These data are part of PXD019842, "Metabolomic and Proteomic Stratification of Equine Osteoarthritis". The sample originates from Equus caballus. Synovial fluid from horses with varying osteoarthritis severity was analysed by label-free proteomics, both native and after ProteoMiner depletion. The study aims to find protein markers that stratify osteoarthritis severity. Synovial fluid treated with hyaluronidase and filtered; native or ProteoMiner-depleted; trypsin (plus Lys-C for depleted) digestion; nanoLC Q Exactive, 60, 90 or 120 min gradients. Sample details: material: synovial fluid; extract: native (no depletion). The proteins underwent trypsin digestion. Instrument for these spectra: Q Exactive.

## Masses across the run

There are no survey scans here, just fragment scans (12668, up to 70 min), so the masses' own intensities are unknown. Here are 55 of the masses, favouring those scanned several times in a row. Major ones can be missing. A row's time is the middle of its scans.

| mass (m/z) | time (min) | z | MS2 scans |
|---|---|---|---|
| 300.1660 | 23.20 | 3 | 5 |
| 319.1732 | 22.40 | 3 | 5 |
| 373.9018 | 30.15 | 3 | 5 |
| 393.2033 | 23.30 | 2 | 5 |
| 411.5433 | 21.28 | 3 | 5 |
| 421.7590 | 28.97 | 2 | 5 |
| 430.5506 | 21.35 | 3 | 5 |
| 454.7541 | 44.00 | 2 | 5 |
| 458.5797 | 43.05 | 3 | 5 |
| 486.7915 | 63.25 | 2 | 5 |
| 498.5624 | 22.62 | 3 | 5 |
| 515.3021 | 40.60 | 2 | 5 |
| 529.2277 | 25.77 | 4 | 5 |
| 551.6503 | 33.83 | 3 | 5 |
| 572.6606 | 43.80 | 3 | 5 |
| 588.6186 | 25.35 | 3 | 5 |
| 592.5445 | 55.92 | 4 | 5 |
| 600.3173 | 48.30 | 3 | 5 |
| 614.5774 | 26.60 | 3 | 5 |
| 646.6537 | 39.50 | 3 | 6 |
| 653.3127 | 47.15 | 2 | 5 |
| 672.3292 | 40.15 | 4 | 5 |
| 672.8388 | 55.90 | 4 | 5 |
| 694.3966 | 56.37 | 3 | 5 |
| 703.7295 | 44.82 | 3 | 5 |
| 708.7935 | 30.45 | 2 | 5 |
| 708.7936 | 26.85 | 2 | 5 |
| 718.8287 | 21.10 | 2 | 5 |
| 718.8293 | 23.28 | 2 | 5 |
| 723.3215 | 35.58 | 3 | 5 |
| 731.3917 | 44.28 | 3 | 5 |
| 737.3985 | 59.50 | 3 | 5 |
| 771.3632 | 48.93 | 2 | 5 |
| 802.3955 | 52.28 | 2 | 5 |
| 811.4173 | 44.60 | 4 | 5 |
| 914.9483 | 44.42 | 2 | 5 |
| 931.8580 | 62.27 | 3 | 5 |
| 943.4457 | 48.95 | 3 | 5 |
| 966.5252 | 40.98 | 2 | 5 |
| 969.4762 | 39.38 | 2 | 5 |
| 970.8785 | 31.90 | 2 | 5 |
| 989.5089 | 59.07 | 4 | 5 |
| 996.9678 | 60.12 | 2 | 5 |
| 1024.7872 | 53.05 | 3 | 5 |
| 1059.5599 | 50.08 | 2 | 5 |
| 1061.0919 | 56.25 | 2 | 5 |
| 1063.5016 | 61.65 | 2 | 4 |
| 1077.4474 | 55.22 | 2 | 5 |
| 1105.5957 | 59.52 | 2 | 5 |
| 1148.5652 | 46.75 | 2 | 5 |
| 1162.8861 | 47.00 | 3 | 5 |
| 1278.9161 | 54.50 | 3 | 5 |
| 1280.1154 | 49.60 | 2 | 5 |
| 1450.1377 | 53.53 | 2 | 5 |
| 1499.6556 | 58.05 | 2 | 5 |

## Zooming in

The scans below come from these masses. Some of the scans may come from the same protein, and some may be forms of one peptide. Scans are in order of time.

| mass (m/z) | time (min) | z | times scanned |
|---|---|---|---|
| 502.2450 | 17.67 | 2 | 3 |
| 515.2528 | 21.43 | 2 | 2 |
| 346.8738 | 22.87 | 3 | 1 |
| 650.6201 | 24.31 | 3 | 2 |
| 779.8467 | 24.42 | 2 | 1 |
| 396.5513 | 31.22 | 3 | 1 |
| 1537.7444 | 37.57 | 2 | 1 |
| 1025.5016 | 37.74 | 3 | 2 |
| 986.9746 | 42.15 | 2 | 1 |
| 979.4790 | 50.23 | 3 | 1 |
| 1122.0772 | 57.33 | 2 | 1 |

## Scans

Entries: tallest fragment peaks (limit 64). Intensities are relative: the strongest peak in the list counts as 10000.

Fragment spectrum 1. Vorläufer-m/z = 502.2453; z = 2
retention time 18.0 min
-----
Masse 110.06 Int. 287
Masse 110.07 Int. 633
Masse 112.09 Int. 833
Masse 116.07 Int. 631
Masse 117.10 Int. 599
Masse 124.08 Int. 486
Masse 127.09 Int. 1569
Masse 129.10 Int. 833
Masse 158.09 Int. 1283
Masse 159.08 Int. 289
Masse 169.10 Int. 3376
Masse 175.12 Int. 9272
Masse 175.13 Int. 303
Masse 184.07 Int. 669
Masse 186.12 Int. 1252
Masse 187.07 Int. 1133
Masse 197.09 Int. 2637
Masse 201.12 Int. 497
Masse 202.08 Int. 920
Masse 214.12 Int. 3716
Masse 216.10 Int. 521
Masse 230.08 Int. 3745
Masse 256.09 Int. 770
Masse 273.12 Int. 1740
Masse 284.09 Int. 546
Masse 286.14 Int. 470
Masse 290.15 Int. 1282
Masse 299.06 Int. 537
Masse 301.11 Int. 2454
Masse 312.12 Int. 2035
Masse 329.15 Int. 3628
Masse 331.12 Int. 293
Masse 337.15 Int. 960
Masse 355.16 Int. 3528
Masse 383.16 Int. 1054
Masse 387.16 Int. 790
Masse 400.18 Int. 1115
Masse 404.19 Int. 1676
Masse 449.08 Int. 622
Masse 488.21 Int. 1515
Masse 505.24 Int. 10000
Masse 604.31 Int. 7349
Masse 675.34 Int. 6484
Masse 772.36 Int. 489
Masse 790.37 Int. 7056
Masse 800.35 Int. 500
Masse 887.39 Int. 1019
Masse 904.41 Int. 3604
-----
Candidate: VNDAVTNDR
Probability correct: 99%
Source protein: a variant or close relative of Immmunoglobulin lambda light chain variable region (IGL, A0A0A1E6K4)
Assignments:
175.12: y1 +R
290.15: y2 +D
404.19: y3 +N
505.24: y4 +T
604.31: y5 +V
675.34: y6 +A
790.37: y7 +D
904.41: y8 +N
214.12: b2 +VN
329.15: b3 +D
400.18: b4 +A
158.09: y1-NH3
273.12: y2-NH3
387.16: y3-NH3
488.21: y4-NH3
772.36: y7-H2O
887.39: y8-NH3
197.09: b2-NH3
312.12: b3-NH3
383.16: b4-NH3
186.12: a2
159.08: DA-CO internal
187.07: DA internal
201.12: VT internal
202.08: ND-CO internal
216.10: TN internal
230.08: ND internal
286.14: DAV internal
301.11: NDA internal
331.12: TND internal
112.09: R-NH3 immonium

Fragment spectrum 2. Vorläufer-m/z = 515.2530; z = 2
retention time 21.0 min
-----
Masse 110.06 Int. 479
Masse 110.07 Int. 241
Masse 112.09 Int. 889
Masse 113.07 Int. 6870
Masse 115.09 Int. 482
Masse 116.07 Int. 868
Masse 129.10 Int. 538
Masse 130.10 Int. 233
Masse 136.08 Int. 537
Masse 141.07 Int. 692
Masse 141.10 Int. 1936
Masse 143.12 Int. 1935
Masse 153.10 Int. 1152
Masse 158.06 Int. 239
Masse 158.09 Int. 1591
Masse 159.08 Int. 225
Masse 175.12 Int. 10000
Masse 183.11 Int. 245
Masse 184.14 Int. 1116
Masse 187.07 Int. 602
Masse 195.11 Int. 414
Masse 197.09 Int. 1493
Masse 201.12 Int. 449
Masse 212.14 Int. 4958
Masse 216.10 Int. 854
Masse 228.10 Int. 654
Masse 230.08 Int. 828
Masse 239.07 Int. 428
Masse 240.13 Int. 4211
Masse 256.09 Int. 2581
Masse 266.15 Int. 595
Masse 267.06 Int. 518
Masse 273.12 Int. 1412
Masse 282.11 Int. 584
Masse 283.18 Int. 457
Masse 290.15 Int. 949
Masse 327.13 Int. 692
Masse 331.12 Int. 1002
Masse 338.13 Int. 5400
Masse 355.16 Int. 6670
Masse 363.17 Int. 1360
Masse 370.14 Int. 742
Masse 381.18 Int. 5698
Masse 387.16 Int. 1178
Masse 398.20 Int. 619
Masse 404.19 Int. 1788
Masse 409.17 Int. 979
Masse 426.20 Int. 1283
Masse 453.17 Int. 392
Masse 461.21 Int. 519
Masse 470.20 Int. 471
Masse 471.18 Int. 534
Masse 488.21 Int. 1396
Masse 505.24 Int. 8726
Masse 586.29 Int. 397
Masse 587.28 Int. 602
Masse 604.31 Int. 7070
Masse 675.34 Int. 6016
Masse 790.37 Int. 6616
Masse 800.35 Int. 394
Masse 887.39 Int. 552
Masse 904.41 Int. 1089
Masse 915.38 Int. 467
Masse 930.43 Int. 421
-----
Compared with scan 1, the neutral mass is about 26.02 Da heavier. Recurring here: that scan's y1, y2, y3, y4, y5, y6, y7 and y8. Shifted by that mass: scan 1's b2 to 240.13, b3 to 355.16, b4 to 426.20.
Candidate: [Delta:H(2)C(2)]-VNDAVTNDR
Probability correct: 90%
Source protein: a variant or close relative of Immmunoglobulin lambda light chain variable region (IGL, A0A0A1E6K4)
Assignments:
175.12: y1 +R
290.15: y2 +D
404.19: y3 +N
505.24: y4 +T
604.31: y5 +V
675.34: y6 +A
790.37: y7 +D
904.41: y8 +N
240.13: b2 +[Delta:H(2)C(2)]-VN
355.16: b3 +D
426.20: b4 +A
158.09: y1-NH3
273.12: y2-NH3
387.16: y3-NH3
488.21: y4-NH3
586.29: y5-H2O
587.28: y5-NH3
887.39: y8-NH3
338.13: b3-NH3
409.17: b4-NH3
212.14: a2
398.20: a4
159.08: DA-CO internal
183.11: VT-H2O internal
187.07: DA internal
201.12: VT internal
216.10: TN internal
230.08: ND internal
331.12: TND internal
112.09: R-NH3 immonium

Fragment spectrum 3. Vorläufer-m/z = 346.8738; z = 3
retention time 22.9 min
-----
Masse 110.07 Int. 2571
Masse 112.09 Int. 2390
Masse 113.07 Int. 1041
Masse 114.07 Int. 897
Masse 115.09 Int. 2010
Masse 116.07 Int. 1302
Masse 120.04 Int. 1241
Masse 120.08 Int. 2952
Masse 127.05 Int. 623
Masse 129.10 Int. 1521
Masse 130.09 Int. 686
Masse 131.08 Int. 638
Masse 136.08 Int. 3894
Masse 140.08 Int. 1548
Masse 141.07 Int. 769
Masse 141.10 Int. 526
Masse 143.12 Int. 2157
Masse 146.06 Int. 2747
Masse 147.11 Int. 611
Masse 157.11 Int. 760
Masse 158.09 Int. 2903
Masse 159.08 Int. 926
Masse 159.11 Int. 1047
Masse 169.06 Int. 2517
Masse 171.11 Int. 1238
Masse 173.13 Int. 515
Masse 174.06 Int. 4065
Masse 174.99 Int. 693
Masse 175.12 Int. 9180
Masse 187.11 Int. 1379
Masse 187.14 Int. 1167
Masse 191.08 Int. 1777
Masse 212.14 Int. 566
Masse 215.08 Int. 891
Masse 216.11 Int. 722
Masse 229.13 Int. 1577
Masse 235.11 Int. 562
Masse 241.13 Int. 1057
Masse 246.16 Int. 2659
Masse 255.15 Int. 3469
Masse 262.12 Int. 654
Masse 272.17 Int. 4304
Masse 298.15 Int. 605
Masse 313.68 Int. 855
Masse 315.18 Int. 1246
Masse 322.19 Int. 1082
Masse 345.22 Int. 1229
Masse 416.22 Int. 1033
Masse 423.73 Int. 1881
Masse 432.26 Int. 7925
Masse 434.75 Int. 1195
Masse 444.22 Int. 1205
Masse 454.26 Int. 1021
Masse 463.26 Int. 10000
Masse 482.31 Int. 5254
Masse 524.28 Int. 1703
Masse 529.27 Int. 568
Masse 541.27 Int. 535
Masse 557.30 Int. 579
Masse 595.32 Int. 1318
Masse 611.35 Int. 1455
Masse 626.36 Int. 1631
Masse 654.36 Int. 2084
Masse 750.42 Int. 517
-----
Candidate: LGTREPLPR
Probability correct: 99%
Source protein: Proteinase 3 (PRTN3, A0A3Q2HN65)
Assignments:
175.12: y1 +R
272.17: y2 +P
482.31: y4 +PL
611.35: y5 +E
434.75: y7 2+ +TR
463.26: y8 2+ +G
171.11: b2 +LG
557.30: b5 +TRE
654.36: b6 +P
157.11: y1-H2O
158.09: y1-NH3
255.15: y2-NH3
454.26: y8-H2O 2+
143.12: a2
626.36: a6
315.18: GTR internal
444.22: GTRE internal
112.09: R-NH3 immonium

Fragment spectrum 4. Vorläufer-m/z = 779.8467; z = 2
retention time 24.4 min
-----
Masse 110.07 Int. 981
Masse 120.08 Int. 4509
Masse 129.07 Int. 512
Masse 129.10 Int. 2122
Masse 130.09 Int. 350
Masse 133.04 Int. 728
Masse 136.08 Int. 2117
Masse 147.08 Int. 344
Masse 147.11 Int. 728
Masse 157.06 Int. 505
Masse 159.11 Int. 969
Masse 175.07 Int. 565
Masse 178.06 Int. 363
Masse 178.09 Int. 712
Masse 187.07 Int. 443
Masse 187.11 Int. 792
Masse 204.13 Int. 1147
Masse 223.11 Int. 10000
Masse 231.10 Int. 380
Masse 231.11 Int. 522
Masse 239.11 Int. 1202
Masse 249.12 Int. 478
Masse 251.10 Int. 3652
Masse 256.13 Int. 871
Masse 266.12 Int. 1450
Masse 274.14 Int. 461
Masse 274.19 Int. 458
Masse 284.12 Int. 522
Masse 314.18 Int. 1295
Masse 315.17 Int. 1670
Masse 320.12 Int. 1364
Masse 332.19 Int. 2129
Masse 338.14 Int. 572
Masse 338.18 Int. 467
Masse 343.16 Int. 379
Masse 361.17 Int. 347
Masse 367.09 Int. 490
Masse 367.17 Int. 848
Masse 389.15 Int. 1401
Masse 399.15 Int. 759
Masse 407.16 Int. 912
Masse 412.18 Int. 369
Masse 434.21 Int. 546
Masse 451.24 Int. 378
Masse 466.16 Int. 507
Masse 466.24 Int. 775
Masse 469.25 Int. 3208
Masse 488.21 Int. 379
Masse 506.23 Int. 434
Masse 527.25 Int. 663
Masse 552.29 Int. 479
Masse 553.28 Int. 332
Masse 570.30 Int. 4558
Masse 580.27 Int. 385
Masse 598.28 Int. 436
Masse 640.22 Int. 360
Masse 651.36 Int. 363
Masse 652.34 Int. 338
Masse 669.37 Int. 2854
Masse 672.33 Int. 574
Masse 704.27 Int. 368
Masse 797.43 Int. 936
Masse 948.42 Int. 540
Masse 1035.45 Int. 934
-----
Candidate: SYSSVSC[Trioxidation]QVTHQGK
Probability correct: 90%
Source protein: a variant or close relative of Immmunoglobulin lambda light chain variable region (IGL, A0A0A1E6K4)
Assignments:
147.11: y1 +K
204.13: y2 +G
332.19: y3 +Q
469.25: y4 +H
570.30: y5 +T
669.37: y6 +V
797.43: y7 +Q
948.42: y8 +C[Trioxidation]
1035.45: y9 +S
251.10: b2 +SY
338.14: b3 +S
129.10: y1-H2O
130.09: y1-NH3
187.11: y2-NH3
314.18: y3-H2O
315.17: y3-NH3
451.24: y4-H2O
552.29: y5-H2O
553.28: y5-NH3
651.36: y6-H2O
652.34: y6-NH3
320.12: b3-H2O
407.16: b4-H2O
506.23: b5-H2O
223.11: a2
147.08: SS-CO internal
157.06: SS-H2O internal
175.07: SS internal
239.11: TH internal
256.13: SSV-H2O internal
266.12: HQ internal
274.14: SSV internal
338.18: VTH internal
361.17: SSVS internal
367.09: SC[Trioxidation]Q internal
367.17: THQ internal
466.16: VSC[Trioxidation]Q internal
466.24: QVTH internal
110.07: H immonium
136.08: Y immonium

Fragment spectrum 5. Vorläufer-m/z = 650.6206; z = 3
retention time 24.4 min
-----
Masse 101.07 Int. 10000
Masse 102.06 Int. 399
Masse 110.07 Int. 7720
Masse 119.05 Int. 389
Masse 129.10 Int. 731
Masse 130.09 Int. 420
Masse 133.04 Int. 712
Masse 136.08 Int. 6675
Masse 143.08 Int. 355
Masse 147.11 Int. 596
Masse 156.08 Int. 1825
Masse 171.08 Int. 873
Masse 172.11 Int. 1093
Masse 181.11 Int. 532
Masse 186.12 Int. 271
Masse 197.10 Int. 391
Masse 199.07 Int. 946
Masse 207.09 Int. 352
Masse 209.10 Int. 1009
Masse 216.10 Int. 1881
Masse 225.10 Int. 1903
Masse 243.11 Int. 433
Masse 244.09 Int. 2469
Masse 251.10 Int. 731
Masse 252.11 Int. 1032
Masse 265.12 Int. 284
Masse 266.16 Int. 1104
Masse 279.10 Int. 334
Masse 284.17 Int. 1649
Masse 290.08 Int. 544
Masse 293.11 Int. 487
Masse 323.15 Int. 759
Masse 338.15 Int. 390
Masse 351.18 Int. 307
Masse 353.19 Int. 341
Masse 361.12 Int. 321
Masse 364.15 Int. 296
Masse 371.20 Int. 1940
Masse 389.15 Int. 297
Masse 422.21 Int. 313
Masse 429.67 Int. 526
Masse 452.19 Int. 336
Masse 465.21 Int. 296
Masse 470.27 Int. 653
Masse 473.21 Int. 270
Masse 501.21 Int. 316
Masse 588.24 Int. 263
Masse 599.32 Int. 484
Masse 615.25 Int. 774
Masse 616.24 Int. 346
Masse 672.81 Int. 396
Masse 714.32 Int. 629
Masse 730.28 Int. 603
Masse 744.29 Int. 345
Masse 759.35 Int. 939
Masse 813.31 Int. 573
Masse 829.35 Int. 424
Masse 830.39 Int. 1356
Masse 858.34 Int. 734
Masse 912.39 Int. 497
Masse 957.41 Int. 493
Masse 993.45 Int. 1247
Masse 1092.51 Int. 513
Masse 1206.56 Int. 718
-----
Candidate: [Carbamidomethyl]-ADYEAHNVYAC[Carbamidomethyl]EVSHK
Probability correct: 60%
Alternative assignments: AD[Carbamidomethyl]YEAHNVYAC[Carbamidomethyl]EVSHK, 10%
Source protein: Ig-like domain-containing protein (A0A3Q2LJM7), if the peptide is right
Assignments (best match):
147.11: y1 +K
284.17: y2 +H
371.20: y3 +S
470.27: y4 +V
599.32: y5 +E
759.35: y6 +C[Carbamidomethyl]
830.39: y7 +A
993.45: y8 +Y
1092.51: y9 +V
1206.56: y10 +N
244.09: b2 +[Carbamidomethyl]-AD
744.29: b6
858.34: b7 +N
429.67: b7 2+
957.41: b8 +V
129.10: y1-H2O
130.09: y1-NH3
266.16: y2-H2O
353.19: y3-H2O
389.15: b3-H2O
101.07: a1
216.10: a2
181.11: AH-CO internal
197.10: SH-CO internal
207.09: SH-H2O internal
209.10: AH internal
225.10: SH internal
251.10: DY-CO internal
252.11: HN internal
265.12: YE-CO internal
279.10: DY internal
290.08: C[Carbamidomethyl]E internal
293.11: YE internal
323.15: AHN internal
338.15: EAH internal
351.18: HNV internal
361.12: AC[Carbamidomethyl]E internal
364.15: YEA internal
422.21: AHNV internal
452.19: EAHN internal
501.21: YEAH internal
102.06: E immonium
110.07: H immonium
133.04: C(cam) immonium
136.08: Y immonium

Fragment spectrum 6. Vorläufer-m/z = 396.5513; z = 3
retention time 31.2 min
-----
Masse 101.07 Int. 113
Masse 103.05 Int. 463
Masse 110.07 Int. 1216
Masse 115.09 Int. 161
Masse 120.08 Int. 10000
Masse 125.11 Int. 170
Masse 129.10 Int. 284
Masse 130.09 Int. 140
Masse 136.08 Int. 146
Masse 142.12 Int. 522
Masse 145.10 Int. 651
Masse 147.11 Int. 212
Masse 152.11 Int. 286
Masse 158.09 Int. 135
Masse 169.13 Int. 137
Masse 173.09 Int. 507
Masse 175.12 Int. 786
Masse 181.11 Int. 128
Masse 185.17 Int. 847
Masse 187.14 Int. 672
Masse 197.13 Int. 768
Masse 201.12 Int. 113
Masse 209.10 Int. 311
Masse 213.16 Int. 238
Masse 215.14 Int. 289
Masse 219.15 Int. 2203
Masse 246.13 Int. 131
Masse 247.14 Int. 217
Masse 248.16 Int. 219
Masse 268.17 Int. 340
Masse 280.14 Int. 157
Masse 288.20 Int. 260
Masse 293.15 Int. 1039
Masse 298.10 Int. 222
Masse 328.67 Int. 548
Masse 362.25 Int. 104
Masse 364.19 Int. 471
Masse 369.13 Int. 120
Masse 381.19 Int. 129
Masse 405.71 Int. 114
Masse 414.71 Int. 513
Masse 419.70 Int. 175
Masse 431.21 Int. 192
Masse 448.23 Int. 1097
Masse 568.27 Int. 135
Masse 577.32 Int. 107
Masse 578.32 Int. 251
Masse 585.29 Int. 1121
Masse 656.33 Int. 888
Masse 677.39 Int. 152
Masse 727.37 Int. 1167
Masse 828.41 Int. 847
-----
Candidate: FVLTAAHC[Carbamidomethyl]LR
Probability correct: 99%
Source protein: Proteinase 3 (PRTN3, A0A3Q2HN65)
Assignments:
175.12: y1 +R
288.20: y2 +L
448.23: y3 +C[Carbamidomethyl]
585.29: y4 +H
293.15: y4 2+
656.33: y5 +A
328.67: y5 2+
727.37: y6 +A
364.19: y6 2+
828.41: y7 +T
414.71: y7 2+
247.14: b2 +FV
158.09: y1-NH3
431.21: y3-NH3
568.27: y4-NH3
405.71: y7-H2O 2+
219.15: a2
145.10: TA-CO internal
173.09: TA internal
181.11: AH-CO internal
185.17: VL-CO internal
187.14: LT-CO internal
197.13: LT-H2O internal
209.10: AH internal
213.16: VL internal
215.14: LT internal
280.14: AAH internal
298.10: HC[Carbamidomethyl] internal
369.13: AHC[Carbamidomethyl] internal
381.19: TAAH internal
110.07: H immonium
120.08: F immonium

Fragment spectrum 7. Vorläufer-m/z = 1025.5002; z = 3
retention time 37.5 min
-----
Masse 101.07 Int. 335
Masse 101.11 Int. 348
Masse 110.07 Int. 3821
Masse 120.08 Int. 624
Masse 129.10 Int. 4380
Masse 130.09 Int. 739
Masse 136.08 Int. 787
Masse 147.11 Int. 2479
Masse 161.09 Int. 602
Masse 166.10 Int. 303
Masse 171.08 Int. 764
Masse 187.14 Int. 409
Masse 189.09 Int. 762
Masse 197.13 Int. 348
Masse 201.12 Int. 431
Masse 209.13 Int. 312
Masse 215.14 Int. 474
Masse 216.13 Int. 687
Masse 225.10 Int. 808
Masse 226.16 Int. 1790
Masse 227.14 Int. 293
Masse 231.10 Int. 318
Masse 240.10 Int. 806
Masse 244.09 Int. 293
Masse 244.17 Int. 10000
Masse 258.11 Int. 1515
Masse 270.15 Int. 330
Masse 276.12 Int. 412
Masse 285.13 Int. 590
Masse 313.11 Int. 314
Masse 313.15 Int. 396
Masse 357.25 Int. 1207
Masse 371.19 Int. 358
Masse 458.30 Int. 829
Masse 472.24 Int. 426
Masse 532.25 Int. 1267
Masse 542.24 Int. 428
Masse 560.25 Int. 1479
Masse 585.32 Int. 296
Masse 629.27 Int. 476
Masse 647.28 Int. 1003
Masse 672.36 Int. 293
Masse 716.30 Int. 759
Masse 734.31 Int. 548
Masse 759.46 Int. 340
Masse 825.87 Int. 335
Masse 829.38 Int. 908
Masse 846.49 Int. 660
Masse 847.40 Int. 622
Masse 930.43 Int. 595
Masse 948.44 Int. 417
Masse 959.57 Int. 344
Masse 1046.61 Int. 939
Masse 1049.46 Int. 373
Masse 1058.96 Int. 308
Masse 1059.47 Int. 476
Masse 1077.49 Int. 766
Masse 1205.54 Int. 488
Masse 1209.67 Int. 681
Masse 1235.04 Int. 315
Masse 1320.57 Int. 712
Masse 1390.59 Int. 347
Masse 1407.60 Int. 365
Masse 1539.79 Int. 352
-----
Candidate: TSSFHSSLTEQDSKDNTYSLSSTLTLPK
Probability correct: 99%
Source protein: Ig-like domain-containing protein (A0A3Q2LJM7)
Assignments:
147.11: y1 +K
244.17: y2 +P
357.25: y3 +L
458.30: y4 +T
759.46: y7 +STL
846.49: y8 +S
959.57: y9 +L
1046.61: y10 +S
1209.67: y11 +Y
1539.79: y14 +DNT
189.09: b2 +TS
276.12: b3 +S
560.25: b5 +FH
647.28: b6 +S
734.31: b7 +S
847.40: b8 +L
948.44: b9 +T
1077.49: b10 +E
1205.54: b11 +Q
1320.57: b12 +D
1407.60: b13 +S
825.87: b15 2+ +KD
129.10: y1-H2O
130.09: y1-NH3
226.16: y2-H2O
227.14: y2-NH3
171.08: b2-H2O
258.11: b3-H2O
542.24: b5-H2O
629.27: b6-H2O
716.30: b7-H2O
829.38: b8-H2O
930.43: b9-H2O
1059.47: b10-H2O
1049.46: b19-H2O 2+
161.09: a2
532.25: a5
187.14: LT-CO internal
197.13: LT-H2O internal
201.12: SL internal
215.14: LT internal
216.13: SK internal
225.10: HS internal
231.10: TE internal
244.09: QD internal
285.13: FH internal
472.24: LTEQ internal
101.07: Q immonium
101.11: K immonium
110.07: H immonium
120.08: F immonium
136.08: Y immonium

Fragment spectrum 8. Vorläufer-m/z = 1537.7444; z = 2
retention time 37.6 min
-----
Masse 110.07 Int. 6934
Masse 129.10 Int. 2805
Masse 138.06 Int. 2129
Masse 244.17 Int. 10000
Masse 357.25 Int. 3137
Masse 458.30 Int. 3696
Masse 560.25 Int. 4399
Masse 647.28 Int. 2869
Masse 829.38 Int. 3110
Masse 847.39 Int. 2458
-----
The same neutral mass as scan 7, in a different charge state and at about the same time. Recurring here: that scan's b5, b6, b8, y2, y3 and y4.
Candidate: TSSFHSSLTEQDSKDNTYSLSSTLTLPK
Probability correct: 60%
Source protein: Ig-like domain-containing protein (A0A3Q2LJM7), if the peptide is right
Assignments:
244.17: y2 +PK
357.25: y3 +L
458.30: y4 +T
560.25: b5
647.28: b6 +S
847.39: b8 +SL
129.10: y1-H2O
829.38: b8-H2O
110.07: H immonium

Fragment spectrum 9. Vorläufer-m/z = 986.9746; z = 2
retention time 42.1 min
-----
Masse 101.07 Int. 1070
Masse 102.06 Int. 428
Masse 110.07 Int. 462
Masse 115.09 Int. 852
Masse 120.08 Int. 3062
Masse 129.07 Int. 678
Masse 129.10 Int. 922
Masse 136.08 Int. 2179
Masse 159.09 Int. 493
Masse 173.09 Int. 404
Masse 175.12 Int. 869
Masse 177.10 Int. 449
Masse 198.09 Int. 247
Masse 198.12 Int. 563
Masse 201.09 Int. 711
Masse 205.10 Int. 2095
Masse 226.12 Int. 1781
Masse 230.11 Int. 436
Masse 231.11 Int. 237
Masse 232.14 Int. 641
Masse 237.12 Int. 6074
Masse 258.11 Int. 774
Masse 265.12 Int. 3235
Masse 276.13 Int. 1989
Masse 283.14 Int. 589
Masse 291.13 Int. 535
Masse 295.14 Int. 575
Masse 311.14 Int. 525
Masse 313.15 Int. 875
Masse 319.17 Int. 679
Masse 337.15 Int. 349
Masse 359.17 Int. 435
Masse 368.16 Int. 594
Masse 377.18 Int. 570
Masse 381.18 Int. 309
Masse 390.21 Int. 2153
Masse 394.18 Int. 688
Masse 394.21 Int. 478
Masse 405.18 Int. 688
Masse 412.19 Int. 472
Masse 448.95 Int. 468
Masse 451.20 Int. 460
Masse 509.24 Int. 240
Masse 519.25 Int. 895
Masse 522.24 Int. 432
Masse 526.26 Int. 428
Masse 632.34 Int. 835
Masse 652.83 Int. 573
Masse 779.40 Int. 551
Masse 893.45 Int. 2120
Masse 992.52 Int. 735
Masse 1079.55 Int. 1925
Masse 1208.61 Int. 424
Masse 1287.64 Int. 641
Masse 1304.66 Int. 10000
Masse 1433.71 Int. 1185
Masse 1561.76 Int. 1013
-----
Candidate: TYFGAEPQSVNFLEASGR
Probability correct: 99%
Source protein: Serpin B10 (SERPINB10, A0A5F5PNC6)
Assignments:
175.12: y1 +R
232.14: y2 +G
319.17: y3 +S
390.21: y4 +A
519.25: y5 +E
632.34: y6 +L
779.40: y7 +F
893.45: y8 +N
992.52: y9 +V
1079.55: y10 +S
1304.66: y12 +PQ
652.83: y12 2+
1433.71: y13 +E
1561.76: y15 +GA
265.12: b2 +TY
412.19: b3 +F
1287.64: y12-NH3
394.18: b3-H2O
451.20: b4-H2O
522.24: b5-H2O
237.12: a2
129.07: GA internal
173.09: AE-CO internal
177.10: FG-CO internal
198.12: PQ-CO internal
201.09: AE internal
205.10: FG internal
226.12: PQ internal
258.11: GAE internal
276.13: FGA internal
283.14: YF-CO internal
295.14: PQS-H2O internal
311.14: YF internal
313.15: PQS internal
368.16: YFG internal
405.18: FGAE internal
526.26: PQSVN internal
101.07: Q immonium
102.06: E immonium
120.08: F immonium
136.08: Y immonium

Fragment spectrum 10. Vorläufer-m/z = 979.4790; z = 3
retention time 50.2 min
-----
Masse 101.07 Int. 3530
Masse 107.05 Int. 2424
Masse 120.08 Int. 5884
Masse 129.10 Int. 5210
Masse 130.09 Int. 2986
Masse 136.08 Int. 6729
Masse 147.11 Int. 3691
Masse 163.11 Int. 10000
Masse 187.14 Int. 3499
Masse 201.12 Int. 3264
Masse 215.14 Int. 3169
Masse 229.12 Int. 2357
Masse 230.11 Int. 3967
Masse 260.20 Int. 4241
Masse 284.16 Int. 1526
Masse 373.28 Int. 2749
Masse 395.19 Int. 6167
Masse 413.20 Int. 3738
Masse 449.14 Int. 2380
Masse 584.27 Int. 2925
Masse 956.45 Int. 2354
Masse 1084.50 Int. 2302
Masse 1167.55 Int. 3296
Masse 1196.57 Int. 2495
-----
Candidate: VEEIHSNFQTLISEINNC[Carbamidomethyl]SNAYILK
Probability correct: 90%
Source protein: Serpin B10 (SERPINB10, A0A5F5PNC6)
Assignments:
147.11: y1 +K
260.20: y2 +L
373.28: y3 +I
187.14: y3 2+
1196.57: y10
229.12: b2 +VE
956.45: b8
1084.50: b9 +Q
129.10: y1-H2O
130.09: y1-NH3
1167.55: b10-H2O
584.27: b10-H2O 2+
201.12: a2
215.14: TL internal
230.11: QT internal
101.07: Q immonium
120.08: F immonium
136.08: Y immonium

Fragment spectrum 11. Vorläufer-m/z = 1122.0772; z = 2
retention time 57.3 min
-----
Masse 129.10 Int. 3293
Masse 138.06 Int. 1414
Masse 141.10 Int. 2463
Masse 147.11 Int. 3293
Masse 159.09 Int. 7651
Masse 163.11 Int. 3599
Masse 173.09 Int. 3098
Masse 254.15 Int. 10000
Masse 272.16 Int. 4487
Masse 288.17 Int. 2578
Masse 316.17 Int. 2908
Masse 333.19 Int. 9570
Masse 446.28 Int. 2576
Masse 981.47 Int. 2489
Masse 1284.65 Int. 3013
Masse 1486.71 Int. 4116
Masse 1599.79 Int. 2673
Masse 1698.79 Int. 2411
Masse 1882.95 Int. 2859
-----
Candidate: ATVVC[Carbamidomethyl]LISDFSPSGLEVIWK plus a sodium ion in place of a proton (+21.982 Da), site not determined
Probability correct: 40%
Source protein: Immmunoglobulin lambda light chain variable region (IGL, A0A0A1E6K4), if the peptide is right
Assignments:
147.11: y1 +K
333.19: y2 +W
446.28: y3 +I
1284.65: y11
1486.71: y13 +SD
1599.79: y14 +I
173.09: b2 +AT
272.16: b3 +V
1698.79: b16
129.10: y1-H2O
316.17: y2-NH3
254.15: b3-H2O
159.09: W immonium

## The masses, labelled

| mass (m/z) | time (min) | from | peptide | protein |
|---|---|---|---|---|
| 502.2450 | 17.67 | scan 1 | VNDAVTNDR | a variant or close relative of IGL |
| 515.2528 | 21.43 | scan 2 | [Delta:H(2)C(2)]-VNDAVTNDR | a variant or close relative of IGL |
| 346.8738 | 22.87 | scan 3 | LGTREPLPR | PRTN3 |
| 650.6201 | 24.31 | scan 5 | [Carbamidomethyl]-ADYEAHNVYAC[Carbamidomethyl]EVSHK (uncertain) | Ig-like domain-containing protein (A0A3Q2LJM7), if the peptide is right |
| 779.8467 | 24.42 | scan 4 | SYSSVSC[Trioxidation]QVTHQGK | a variant or close relative of IGL |
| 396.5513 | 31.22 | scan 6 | FVLTAAHC[Carbamidomethyl]LR | PRTN3 |
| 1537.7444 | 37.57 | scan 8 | TSSFHSSLTEQDSKDNTYSLSSTLTLPK (uncertain) | Ig-like domain-containing protein (A0A3Q2LJM7), if the peptide is right |
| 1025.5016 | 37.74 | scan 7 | TSSFHSSLTEQDSKDNTYSLSSTLTLPK | Ig-like domain-containing protein (A0A3Q2LJM7) |
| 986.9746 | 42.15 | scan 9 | TYFGAEPQSVNFLEASGR | SERPINB10 |
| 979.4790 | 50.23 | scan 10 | VEEIHSNFQTLISEINNC[Carbamidomethyl]SNAYILK | SERPINB10 |
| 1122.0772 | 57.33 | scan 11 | ATVVC[Carbamidomethyl]LISDFSPSGLEVIWK with a sodium ion in place of a proton (+21.982 Da); the site is not settled (only a guess) | IGL, if the peptide is right |

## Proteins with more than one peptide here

- Scans 1, 2 and 4: 2 peptides of Immmunoglobulin lambda light chain variable region (IGL, A0A0A1E6K4) or of its close relatives. Scan 11 may belong here too.
- Scans 3 and 6: 2 peptides of Proteinase 3 (PRTN3, A0A3Q2HN65). These scans cover residues 67-76 and 162-170 of its 270 residues.
- Scans 9 and 10: 2 peptides of Serpin B10 (SERPINB10, A0A5F5PNC6). These scans cover residues 91-115 and 138-155 of its 403 residues.